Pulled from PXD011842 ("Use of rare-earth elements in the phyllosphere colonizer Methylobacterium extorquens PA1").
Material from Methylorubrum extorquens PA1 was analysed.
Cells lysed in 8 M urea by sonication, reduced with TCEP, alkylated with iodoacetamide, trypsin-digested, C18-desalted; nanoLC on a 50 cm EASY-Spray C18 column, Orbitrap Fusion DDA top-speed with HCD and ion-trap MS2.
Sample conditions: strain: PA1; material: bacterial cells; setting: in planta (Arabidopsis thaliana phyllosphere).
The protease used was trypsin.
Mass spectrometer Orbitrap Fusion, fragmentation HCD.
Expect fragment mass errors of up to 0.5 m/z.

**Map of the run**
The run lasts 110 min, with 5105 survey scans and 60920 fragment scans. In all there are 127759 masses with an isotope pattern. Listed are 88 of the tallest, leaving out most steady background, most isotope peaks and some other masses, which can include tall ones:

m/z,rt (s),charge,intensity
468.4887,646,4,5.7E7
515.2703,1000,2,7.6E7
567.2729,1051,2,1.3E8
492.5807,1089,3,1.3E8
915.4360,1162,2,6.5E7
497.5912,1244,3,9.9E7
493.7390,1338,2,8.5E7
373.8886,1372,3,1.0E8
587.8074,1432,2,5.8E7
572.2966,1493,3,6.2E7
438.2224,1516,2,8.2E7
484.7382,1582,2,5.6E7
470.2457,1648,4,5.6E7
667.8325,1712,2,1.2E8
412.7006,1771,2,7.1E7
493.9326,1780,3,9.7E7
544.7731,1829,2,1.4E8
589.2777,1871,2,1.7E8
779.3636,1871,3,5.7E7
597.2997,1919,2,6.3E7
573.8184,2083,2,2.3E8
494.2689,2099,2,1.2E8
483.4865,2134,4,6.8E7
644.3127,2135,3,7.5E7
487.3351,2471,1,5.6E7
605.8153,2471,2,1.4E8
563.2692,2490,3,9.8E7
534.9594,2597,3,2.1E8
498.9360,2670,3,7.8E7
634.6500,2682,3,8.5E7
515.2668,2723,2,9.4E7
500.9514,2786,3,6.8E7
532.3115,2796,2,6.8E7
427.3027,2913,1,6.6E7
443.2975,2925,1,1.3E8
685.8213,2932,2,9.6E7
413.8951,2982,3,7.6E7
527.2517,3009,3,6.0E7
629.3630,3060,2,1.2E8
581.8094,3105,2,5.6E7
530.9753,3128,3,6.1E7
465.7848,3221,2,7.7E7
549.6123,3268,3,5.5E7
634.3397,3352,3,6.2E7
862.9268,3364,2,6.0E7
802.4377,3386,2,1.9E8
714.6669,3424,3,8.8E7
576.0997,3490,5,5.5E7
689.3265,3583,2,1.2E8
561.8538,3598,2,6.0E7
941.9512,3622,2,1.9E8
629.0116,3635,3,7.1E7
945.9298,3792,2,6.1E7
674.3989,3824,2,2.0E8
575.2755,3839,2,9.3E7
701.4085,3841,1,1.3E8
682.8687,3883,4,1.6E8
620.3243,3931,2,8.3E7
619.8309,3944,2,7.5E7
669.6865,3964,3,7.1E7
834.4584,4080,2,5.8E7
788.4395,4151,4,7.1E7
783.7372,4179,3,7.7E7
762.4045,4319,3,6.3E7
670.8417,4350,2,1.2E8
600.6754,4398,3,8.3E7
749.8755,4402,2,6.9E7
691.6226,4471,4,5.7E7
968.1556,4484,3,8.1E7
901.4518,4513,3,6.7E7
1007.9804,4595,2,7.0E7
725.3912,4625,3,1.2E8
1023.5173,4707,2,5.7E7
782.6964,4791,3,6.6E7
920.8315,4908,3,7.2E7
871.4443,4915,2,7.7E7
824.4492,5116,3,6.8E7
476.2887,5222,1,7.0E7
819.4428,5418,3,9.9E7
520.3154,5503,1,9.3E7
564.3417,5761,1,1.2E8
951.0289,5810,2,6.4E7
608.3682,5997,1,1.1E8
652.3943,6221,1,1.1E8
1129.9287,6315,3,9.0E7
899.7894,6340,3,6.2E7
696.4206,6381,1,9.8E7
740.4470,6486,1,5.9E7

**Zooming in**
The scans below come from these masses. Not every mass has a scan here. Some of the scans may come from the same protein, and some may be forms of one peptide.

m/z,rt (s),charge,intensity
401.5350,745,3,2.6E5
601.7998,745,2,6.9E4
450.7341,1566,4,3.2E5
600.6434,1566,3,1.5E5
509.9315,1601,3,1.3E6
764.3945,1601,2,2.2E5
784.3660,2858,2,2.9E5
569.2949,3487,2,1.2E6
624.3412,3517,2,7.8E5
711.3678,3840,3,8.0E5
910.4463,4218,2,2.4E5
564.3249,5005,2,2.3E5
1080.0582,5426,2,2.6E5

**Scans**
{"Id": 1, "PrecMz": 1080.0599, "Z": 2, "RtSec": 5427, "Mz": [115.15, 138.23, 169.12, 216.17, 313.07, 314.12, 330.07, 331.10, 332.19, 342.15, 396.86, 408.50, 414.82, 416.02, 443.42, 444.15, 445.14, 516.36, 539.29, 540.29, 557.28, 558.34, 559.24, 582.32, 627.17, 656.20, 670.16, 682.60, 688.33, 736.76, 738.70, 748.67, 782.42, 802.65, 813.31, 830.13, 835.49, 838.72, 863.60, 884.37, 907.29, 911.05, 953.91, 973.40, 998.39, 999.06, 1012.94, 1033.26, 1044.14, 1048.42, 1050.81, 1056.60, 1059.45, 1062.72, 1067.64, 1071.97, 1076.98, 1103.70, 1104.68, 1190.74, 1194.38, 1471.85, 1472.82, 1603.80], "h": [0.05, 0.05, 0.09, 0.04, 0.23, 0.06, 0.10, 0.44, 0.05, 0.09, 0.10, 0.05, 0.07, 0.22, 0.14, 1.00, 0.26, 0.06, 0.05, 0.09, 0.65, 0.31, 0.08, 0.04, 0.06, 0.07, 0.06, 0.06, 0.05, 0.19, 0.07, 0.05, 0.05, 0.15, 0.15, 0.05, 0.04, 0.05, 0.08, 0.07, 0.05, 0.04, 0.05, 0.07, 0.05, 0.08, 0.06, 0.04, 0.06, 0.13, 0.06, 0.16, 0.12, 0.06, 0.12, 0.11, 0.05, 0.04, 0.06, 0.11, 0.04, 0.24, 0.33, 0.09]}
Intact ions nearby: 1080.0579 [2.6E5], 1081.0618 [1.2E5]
Fragment ions: 516.36: y5 | 1103.70: y10 | 1190.74: y11 | 1471.85: y14 | 736.76: y14++ | 115.15: b1 | 216.17: b2 | 444.15: b4 | 557.28: b5 | 688.33: b6 | 1056.60: b10 | 313.07: b3-H2O | 539.29: b5-H2O | 540.29: b5-NH3 | 670.16: b6-H2O | 416.02: a4 | 331.10: b3 or y3 | 1071.97: precursor-NH3++ | 445.14: b4 isotope | 558.34: b5 isotope
Candidate peptides:
* [+43.0058]-ATDILMPALSPTMEEGKLAK (prob. 0.35)

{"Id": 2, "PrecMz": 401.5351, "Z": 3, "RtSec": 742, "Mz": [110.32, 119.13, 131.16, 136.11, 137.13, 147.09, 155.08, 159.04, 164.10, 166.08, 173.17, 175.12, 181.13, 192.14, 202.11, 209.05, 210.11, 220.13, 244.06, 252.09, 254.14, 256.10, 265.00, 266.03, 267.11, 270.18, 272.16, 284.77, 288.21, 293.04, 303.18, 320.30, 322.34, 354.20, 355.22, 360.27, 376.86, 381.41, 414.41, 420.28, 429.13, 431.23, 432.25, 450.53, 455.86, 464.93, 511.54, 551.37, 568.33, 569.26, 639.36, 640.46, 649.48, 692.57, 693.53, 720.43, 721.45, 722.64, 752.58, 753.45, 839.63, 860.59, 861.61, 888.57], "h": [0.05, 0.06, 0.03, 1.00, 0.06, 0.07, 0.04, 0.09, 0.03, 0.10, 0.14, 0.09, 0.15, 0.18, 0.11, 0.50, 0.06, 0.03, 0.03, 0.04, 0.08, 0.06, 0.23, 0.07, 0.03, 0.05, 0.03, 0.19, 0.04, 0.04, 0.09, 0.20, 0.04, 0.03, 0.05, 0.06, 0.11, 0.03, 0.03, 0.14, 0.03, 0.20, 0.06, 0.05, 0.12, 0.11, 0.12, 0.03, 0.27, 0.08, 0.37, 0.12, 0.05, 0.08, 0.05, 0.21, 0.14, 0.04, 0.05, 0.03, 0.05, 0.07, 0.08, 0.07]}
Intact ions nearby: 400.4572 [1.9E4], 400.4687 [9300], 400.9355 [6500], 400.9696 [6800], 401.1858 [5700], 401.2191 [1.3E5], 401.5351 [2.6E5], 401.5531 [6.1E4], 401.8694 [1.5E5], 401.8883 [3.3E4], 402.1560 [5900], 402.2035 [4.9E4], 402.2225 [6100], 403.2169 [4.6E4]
Fragment ions: 175.12: y1 | 303.18: y2 | 431.23: y3 | 568.33: y4 | 284.77: y4++ | 639.36: y5 | 320.30: y5++ | 376.86: y6++ | 420.28: y7++ | 455.86: y8++ | 293.04: b2 | 136.11: immonium Y | 432.25: y3 isotope | 569.26: y4 isotope | 640.46: y5 isotope
Candidate peptides:
* YEASIAHQQR (prob. 0.99)

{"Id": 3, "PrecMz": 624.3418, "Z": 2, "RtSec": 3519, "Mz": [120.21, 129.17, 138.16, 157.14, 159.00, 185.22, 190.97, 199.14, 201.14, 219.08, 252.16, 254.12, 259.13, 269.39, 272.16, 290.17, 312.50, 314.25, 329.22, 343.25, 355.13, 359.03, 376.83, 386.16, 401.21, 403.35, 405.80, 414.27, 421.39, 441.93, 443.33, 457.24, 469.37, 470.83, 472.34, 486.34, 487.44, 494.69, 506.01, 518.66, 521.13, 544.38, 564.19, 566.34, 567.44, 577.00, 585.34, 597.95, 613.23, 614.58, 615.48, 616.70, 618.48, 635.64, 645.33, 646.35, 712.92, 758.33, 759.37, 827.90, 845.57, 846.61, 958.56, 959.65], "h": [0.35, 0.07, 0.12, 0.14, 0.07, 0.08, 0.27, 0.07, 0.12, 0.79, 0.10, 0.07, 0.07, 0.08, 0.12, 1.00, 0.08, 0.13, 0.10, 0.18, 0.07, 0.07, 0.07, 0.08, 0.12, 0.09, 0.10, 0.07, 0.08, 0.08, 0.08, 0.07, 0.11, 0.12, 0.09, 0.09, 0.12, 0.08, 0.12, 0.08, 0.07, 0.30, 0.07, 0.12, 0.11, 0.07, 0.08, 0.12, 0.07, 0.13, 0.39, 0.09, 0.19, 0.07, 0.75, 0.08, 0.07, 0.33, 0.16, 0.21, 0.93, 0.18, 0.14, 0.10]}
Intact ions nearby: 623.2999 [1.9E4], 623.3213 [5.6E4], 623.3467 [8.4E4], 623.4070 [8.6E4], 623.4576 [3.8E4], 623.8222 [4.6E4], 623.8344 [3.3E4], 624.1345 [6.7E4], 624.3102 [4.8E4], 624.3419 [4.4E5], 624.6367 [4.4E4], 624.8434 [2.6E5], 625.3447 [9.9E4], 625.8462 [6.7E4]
Fragment ions: 343.25: y3 | 457.24: y4 | 544.38: y5 | 645.33: y6 | 758.33: y7 | 845.57: y8 | 958.56: y9 | 219.08: b2 | 290.17: b3 | 403.35: b4 | 157.14: y1-H2O | 414.27: y8-H2O++ | 201.14: b2-H2O | 272.16: b3-H2O | 472.34: b5-H2O | 585.34: b6-H2O | 615.48: precursor-H2O++ | 120.21: immonium F | 646.35: y6 isotope | 759.37: y7 isotope | 846.61: y8 isotope | 959.65: y9 isotope
Candidate peptides:
* AFALSLTSNPAR (prob. 0.99)

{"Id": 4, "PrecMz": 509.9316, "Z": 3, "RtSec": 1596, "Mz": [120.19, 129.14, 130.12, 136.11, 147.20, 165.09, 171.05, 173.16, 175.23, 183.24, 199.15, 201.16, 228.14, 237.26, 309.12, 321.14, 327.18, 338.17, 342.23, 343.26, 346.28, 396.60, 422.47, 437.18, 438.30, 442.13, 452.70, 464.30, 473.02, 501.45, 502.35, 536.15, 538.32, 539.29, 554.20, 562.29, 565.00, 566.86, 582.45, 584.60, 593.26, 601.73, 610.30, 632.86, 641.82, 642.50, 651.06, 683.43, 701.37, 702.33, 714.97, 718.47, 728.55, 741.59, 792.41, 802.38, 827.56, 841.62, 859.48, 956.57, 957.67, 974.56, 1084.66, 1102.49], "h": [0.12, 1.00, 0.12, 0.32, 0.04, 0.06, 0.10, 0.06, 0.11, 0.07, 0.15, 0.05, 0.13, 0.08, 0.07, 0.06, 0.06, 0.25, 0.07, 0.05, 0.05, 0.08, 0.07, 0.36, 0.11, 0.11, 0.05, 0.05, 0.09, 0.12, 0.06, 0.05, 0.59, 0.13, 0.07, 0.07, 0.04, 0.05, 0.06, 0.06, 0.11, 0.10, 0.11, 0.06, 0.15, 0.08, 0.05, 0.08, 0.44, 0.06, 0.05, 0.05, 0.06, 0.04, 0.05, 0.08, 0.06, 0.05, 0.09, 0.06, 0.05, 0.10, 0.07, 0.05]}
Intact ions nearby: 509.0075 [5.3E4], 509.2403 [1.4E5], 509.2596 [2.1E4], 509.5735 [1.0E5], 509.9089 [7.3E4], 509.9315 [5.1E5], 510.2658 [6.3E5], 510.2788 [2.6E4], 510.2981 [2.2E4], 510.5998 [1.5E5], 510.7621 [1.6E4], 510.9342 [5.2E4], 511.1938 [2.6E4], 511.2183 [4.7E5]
Fragment ions: 175.23: y1 | 338.17: y2 | 437.18: y3 | 538.32: y4 | 701.37: y5 | 802.38: y6 | 859.48: y7 | 974.56: y8 | 1102.49: y9 | 651.06: y11++ | 714.97: y12++ | 228.14: b2 | 554.20: b5 | 827.56: b8 | 321.14: y2-NH3 | 683.43: y5-H2O | 593.26: y10-H2O++ | 641.82: y11-H2O++ | 136.11: immonium Y | 438.30: y3 isotope | 539.29: y4 isotope | 702.33: y5 isotope
Candidate peptides:
* VKPTQDGTYTVYR (prob. 0.99)

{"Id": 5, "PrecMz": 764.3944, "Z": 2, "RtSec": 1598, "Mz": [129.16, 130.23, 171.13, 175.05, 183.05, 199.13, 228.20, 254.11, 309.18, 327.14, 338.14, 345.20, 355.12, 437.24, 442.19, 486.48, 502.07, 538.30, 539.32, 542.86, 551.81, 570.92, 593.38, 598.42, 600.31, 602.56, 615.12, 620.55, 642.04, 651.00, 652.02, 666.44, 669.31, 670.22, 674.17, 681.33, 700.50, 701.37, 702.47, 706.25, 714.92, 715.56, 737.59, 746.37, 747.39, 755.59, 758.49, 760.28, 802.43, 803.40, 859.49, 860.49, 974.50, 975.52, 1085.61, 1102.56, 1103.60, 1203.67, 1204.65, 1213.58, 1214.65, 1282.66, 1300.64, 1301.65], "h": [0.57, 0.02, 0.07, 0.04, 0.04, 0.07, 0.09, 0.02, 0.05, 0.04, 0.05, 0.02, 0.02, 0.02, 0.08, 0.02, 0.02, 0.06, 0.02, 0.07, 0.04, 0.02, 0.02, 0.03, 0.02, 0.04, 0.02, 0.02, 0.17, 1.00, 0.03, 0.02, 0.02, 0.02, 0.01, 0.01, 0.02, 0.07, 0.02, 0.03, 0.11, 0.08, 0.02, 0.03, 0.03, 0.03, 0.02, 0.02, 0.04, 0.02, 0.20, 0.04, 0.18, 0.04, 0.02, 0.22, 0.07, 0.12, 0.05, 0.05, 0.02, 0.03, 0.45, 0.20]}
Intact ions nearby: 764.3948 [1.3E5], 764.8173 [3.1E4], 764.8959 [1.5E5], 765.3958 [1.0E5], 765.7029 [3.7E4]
Same neutral mass as scan 4, in a different charge state and at about the same time. Recurring here: that scan's y4, y5, y6, y7, y8, y9, y11++ and y12++.
Fragment ions: 175.05: y1 | 338.14: y2 | 437.24: y3 | 538.30: y4 | 701.37: y5 | 802.43: y6 | 859.49: y7 | 974.50: y8 | 1102.56: y9 | 551.81: y9++ | 1203.67: y10 | 602.56: y10++ | 1300.64: y11 | 651.00: y11++ | 714.92: y12++ | 228.20: b2 | 669.31: b6 | 1085.61: y9-NH3 | 542.86: y9-H2O++ | 593.38: y10-H2O++ | 1282.66: y11-H2O | 642.04: y11-H2O++ | 755.59: precursor-H2O++ | 539.32: y4 isotope | 702.47: y5 isotope | 803.40: y6 isotope | 860.49: y7 isotope | 975.52: y8 isotope | 1103.60: y9 isotope | 1204.65: y10 isotope | 1301.65: y11 isotope
Candidate peptides:
* VKPTQDGTYTVYR (prob. 0.99)

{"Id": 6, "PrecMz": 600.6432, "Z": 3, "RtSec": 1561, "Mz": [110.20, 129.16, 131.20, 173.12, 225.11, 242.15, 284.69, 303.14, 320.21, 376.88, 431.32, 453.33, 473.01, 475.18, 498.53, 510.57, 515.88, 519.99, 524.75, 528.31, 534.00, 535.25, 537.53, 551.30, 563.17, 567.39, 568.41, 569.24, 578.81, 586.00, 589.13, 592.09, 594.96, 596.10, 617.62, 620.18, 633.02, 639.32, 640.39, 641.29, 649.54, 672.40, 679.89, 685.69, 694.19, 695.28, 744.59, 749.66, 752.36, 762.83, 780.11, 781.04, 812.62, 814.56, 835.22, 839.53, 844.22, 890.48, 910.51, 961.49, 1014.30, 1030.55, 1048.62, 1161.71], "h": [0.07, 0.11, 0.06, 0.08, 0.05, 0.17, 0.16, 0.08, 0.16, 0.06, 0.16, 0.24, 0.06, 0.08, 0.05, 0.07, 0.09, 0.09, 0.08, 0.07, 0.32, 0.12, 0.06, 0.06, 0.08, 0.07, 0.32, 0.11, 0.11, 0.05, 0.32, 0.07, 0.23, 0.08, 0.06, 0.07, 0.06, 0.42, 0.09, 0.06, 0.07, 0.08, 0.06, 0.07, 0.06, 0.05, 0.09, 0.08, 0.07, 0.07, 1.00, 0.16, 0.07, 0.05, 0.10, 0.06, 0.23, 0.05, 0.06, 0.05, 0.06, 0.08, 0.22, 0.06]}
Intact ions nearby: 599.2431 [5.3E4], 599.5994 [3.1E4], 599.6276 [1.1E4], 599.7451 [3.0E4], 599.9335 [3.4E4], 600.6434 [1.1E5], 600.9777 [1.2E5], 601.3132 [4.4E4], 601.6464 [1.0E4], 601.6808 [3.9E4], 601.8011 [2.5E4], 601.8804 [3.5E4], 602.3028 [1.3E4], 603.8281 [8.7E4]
Against scan 2, the neutral mass is about 597.32 Da heavier. Shared peaks include that scan's y2, y3, y4, y4++, y5, y5++ and y6++. Shifted by that mass: scan 2's b2 to 890.48 (b7 here).
Fragment ions: 303.14: y2 | 431.32: y3 | 568.41: y4 | 284.69: y4++ | 639.32: y5 | 320.21: y5++ | 752.36: y6 | 376.88: y6++ | 839.53: y7 | 910.51: y8 | 679.89: y11++ | 744.59: y12++ | 780.11: y13++ | 844.22: y14++ | 242.15: b2 | 890.48: b7 | 961.49: b8 | 1048.62: b9 | 524.75: b9++ | 1161.71: b10 | 749.66: b13++ | 551.30: y4-NH3 | 835.22: y14-H2O++ | 225.11: b2-NH3 | 1030.55: b9-H2O | 515.88: b9-H2O++ | 594.96: precursor-H2O+++ | 110.20: immonium H | 569.24: y4 isotope | 640.39: y5 isotope
Candidate peptides:
* LQAERYEASIAHQQR (prob. 0.99)

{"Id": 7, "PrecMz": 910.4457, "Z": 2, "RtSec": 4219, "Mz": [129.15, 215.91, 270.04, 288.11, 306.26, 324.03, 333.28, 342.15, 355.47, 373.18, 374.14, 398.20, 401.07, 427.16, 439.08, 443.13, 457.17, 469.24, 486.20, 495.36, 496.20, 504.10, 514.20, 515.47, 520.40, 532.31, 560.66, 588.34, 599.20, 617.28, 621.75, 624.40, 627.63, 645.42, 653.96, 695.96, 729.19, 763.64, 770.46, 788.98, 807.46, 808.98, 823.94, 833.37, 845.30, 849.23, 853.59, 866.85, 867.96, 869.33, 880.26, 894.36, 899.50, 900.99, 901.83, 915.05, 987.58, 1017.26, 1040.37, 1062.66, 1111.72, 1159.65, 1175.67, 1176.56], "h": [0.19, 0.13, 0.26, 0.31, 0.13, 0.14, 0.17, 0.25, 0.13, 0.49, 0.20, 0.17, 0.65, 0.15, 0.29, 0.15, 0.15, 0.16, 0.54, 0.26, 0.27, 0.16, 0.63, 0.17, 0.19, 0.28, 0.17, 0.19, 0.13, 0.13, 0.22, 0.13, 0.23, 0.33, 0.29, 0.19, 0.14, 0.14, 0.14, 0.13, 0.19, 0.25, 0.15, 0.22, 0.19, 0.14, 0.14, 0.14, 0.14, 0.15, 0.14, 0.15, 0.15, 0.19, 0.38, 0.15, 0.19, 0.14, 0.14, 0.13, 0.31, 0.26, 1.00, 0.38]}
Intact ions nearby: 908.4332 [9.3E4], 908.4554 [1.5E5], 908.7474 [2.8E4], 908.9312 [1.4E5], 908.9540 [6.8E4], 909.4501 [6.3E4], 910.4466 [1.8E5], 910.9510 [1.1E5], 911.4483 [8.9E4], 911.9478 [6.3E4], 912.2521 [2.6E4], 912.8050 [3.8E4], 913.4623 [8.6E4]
Fragment ions: 333.28: y3 | 807.46: y7 | 894.36: y8 | 1175.67: y11 | 588.34: y11++ | 653.96: y12++ | 288.11: b3 | 401.07: b4 | 514.20: b5 | 645.42: b6 | 129.15: y1-H2O | 270.04: b3-H2O | 496.20: b5-H2O | 373.18: a4 | 486.20: a5 | 617.28: a6 | 901.83: precursor-H2O++ | 1176.56: y11 isotope
Candidate peptides:
* ATDILMPALSPTM[+15.9949]EEGK (prob. 0.99)

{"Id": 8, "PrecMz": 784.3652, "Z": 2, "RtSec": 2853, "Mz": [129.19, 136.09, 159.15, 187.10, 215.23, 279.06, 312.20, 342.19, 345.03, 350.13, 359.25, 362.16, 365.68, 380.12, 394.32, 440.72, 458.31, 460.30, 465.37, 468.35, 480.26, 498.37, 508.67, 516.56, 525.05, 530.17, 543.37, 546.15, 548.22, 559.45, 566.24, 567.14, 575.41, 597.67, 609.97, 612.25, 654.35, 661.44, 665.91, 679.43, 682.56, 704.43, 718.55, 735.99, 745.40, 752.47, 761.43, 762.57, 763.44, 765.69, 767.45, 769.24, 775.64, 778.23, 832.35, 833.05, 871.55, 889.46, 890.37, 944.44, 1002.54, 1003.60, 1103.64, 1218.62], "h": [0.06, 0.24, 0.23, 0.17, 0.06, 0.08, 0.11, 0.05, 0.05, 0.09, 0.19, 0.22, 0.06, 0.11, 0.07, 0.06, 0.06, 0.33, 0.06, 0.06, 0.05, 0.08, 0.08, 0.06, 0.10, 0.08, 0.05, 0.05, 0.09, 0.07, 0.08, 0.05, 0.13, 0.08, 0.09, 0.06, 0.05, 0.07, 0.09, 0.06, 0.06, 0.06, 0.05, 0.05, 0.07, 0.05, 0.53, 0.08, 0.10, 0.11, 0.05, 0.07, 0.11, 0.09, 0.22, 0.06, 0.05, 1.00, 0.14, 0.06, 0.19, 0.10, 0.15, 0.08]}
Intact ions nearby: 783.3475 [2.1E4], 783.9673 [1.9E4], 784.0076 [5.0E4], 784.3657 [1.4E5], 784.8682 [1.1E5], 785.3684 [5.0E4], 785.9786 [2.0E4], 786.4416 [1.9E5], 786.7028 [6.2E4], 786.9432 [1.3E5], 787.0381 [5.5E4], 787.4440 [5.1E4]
Fragment ions: 359.25: y3 | 460.30: y4 | 575.41: y5 | 704.43: y6 | 761.43: y7 | 832.35: y8 | 889.46: y9 | 1002.54: y10 | 1103.64: y11 | 1218.62: y12 | 609.97: y12++ | 187.10: b2 | 350.13: b3 | 465.37: b4 | 566.24: b5 | 679.43: b6 | 342.19: y3-NH3 | 871.55: y9-H2O | 548.22: b5-H2O | 661.44: b6-H2O | 159.15: a2 | 775.64: precursor-H2O++ | 136.09: immonium Y | 762.57: y7 isotope | 890.37: y9 isotope | 1003.60: y10 isotope
Candidate peptides:
* SVYDTLGAGEDTPSR (prob. 0.99)

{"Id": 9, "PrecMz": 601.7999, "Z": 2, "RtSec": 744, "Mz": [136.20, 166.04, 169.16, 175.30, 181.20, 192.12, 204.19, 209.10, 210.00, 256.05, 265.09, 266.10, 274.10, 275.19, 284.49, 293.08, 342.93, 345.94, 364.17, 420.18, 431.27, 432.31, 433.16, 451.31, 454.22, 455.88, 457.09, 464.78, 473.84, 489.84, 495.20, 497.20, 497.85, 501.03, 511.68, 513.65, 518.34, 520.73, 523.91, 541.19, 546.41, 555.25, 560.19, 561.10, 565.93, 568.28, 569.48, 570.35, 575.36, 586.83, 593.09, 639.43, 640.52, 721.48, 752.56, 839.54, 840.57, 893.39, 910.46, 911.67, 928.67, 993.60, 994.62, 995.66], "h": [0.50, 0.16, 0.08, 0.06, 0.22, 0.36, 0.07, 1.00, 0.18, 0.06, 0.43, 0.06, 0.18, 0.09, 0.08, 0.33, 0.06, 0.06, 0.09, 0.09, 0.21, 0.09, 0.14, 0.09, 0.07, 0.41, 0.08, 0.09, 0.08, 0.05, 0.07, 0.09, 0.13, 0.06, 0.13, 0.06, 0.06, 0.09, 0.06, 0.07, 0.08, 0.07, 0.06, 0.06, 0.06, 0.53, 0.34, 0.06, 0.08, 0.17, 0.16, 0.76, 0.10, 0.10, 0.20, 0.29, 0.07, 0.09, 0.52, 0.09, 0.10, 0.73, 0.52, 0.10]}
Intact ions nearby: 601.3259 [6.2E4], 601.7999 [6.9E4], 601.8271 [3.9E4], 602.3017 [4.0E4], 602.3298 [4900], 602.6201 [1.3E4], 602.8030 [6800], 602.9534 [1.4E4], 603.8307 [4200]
The same neutral mass as scan 2, at another charge and at about the same time. Shared peaks include scan 2's b2, y1, y3, y4, y5, y7++ and y8++.
Fragment ions: 175.30: y1 | 431.27: y3 | 568.28: y4 | 639.43: y5 | 752.56: y6 | 839.54: y7 | 420.18: y7++ | 910.46: y8 | 455.88: y8++ | 293.08: b2 | 364.17: b3 | 451.31: b4 | 893.39: y8-NH3 | 433.16: b4-H2O | 546.41: b5-H2O | 265.09: a2 | 593.09: precursor-H2O++ | 640.52: y5 isotope | 840.57: y7 isotope
Candidate peptides:
* YEASIAHQQR (prob. 0.99)

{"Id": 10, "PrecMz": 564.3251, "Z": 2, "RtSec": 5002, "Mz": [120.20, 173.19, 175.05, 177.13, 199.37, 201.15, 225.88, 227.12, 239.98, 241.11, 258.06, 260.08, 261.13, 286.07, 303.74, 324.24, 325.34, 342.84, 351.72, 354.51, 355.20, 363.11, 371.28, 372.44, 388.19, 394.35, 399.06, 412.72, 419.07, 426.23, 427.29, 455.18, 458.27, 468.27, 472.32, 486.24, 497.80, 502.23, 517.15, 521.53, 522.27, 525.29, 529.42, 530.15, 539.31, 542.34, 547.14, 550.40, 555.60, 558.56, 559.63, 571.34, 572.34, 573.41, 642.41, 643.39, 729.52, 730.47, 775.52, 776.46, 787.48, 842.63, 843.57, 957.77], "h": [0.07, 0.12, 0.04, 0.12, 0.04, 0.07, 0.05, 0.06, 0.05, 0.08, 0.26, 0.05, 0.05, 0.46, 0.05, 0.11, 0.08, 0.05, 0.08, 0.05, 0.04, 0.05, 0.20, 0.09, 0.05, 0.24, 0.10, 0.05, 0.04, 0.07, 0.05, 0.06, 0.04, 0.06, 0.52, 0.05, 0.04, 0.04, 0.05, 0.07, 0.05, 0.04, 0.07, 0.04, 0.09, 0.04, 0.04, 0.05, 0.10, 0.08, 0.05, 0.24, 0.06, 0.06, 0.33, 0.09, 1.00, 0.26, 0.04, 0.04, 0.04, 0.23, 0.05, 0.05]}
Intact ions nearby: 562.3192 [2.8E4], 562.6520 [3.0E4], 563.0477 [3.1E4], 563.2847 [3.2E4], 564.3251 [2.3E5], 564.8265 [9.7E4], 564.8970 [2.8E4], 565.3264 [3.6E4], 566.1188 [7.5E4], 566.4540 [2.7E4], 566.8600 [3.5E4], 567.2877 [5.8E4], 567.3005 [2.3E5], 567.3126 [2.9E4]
Fragment ions: 175.05: y1 | 472.32: y4 | 571.34: y5 | 642.41: y6 | 729.52: y7 | 842.63: y8 | 173.19: b2 | 286.07: b3 | 399.06: b4 | 486.24: b5 | 455.18: y4-NH3 | 468.27: b5-H2O | 539.31: b6-H2O | 258.06: a3 | 371.28: a4 | 555.60: precursor-H2O++ | 572.34: y5 isotope | 643.39: y6 isotope | 730.47: y7 isotope | 843.57: y8 isotope
Candidate peptides:
* N[+0.9840]GLLSAVPSLR (prob. 0.99)

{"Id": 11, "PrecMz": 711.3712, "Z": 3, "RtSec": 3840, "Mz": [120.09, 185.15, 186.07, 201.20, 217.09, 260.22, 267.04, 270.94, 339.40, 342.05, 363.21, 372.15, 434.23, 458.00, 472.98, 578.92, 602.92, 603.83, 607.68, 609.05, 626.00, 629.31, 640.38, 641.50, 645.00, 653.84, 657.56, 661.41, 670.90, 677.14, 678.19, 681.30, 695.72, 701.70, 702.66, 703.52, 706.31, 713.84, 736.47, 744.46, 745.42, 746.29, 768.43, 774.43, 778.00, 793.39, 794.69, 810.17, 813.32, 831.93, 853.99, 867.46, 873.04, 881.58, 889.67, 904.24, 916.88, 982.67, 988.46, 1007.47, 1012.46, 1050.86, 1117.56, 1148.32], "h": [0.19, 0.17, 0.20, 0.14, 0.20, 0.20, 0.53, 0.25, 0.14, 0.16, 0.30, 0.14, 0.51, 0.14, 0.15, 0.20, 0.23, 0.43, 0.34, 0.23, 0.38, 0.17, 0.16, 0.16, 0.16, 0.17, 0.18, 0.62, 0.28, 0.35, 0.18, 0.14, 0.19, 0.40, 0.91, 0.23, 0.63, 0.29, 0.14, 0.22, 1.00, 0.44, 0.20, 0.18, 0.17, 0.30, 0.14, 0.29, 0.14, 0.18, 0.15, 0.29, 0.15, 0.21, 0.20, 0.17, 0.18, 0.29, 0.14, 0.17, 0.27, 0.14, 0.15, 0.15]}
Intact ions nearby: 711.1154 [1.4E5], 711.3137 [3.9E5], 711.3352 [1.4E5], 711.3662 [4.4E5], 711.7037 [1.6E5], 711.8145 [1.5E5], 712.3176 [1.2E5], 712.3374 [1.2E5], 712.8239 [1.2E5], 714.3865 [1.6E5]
Fragment ions: 774.43: y7 | 603.83: y11++ | 695.72: y13++ | 810.17: y15++ | 813.32: b8 | 670.90: b13-H2O++ | 260.22: a3 | 201.20: y2-NH3 or b4++ | 744.46: y14++ or b14++
Candidate peptides:
* ATDILMPALSPTM[+15.9949]EEGKLAK (prob. 0.80)
* ATDILM[+15.9949]PALSPTMEEGKLAK (prob. 0.05)
The site of the modification is ambiguous.

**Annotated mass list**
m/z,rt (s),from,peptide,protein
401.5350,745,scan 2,YEASIAHQQR,Uncharacterized protein (A0A2N9AYG2)
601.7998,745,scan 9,YEASIAHQQR,Uncharacterized protein (A0A2N9AYG2)
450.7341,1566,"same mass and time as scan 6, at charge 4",LQAERYEASIAHQQR,Uncharacterized protein (A0A2N9AYG2)
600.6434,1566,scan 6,LQAERYEASIAHQQR,Uncharacterized protein (A0A2N9AYG2)
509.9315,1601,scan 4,VKPTQDGTYTVYR,Uncharacterized protein (A0A2N9AYG2)
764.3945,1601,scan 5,VKPTQDGTYTVYR,Uncharacterized protein (A0A2N9AYG2)
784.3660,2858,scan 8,SVYDTLGAGEDTPSR,ecfG
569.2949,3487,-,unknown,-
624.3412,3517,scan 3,AFALSLTSNPAR,ecfG
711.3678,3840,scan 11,ATDILMPALSPTM[+15.9949]EEGKLAK (site uncertain),pdhB
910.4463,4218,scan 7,ATDILMPALSPTM[+15.9949]EEGK,pdhB
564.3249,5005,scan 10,N[+0.9840]GLLSAVPSLR,ecfG
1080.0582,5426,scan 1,[+43.0058]-ATDILMPALSPTMEEGKLAK (only a guess),"pdhB, if the peptide is right"

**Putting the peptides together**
- Scans 2, 4, 5, 6 and 9: 3 peptides of Uncharacterized protein (KEC54_03010, A0A2N9AYG2, Methylorubrum extorquens). These scans cover residues 7-19 and 31-45 of its 53 residues.
- Scans 3, 8 and 10: 3 peptides of RNA polymerase sigma factor (ecfG, A0A1S1P3C6, Methylorubrum extorquens). These scans cover residues 35-49 and 74-96 of its 244 residues.
- Scans 7 and 11: 2 peptides of Pyruvate dehydrogenase E1 component subunit beta (pdhB, A0A2N9AQK6, Methylorubrum extorquens). These scans cover residues 2-21 of its 482 residues. Scan 1 may belong here too.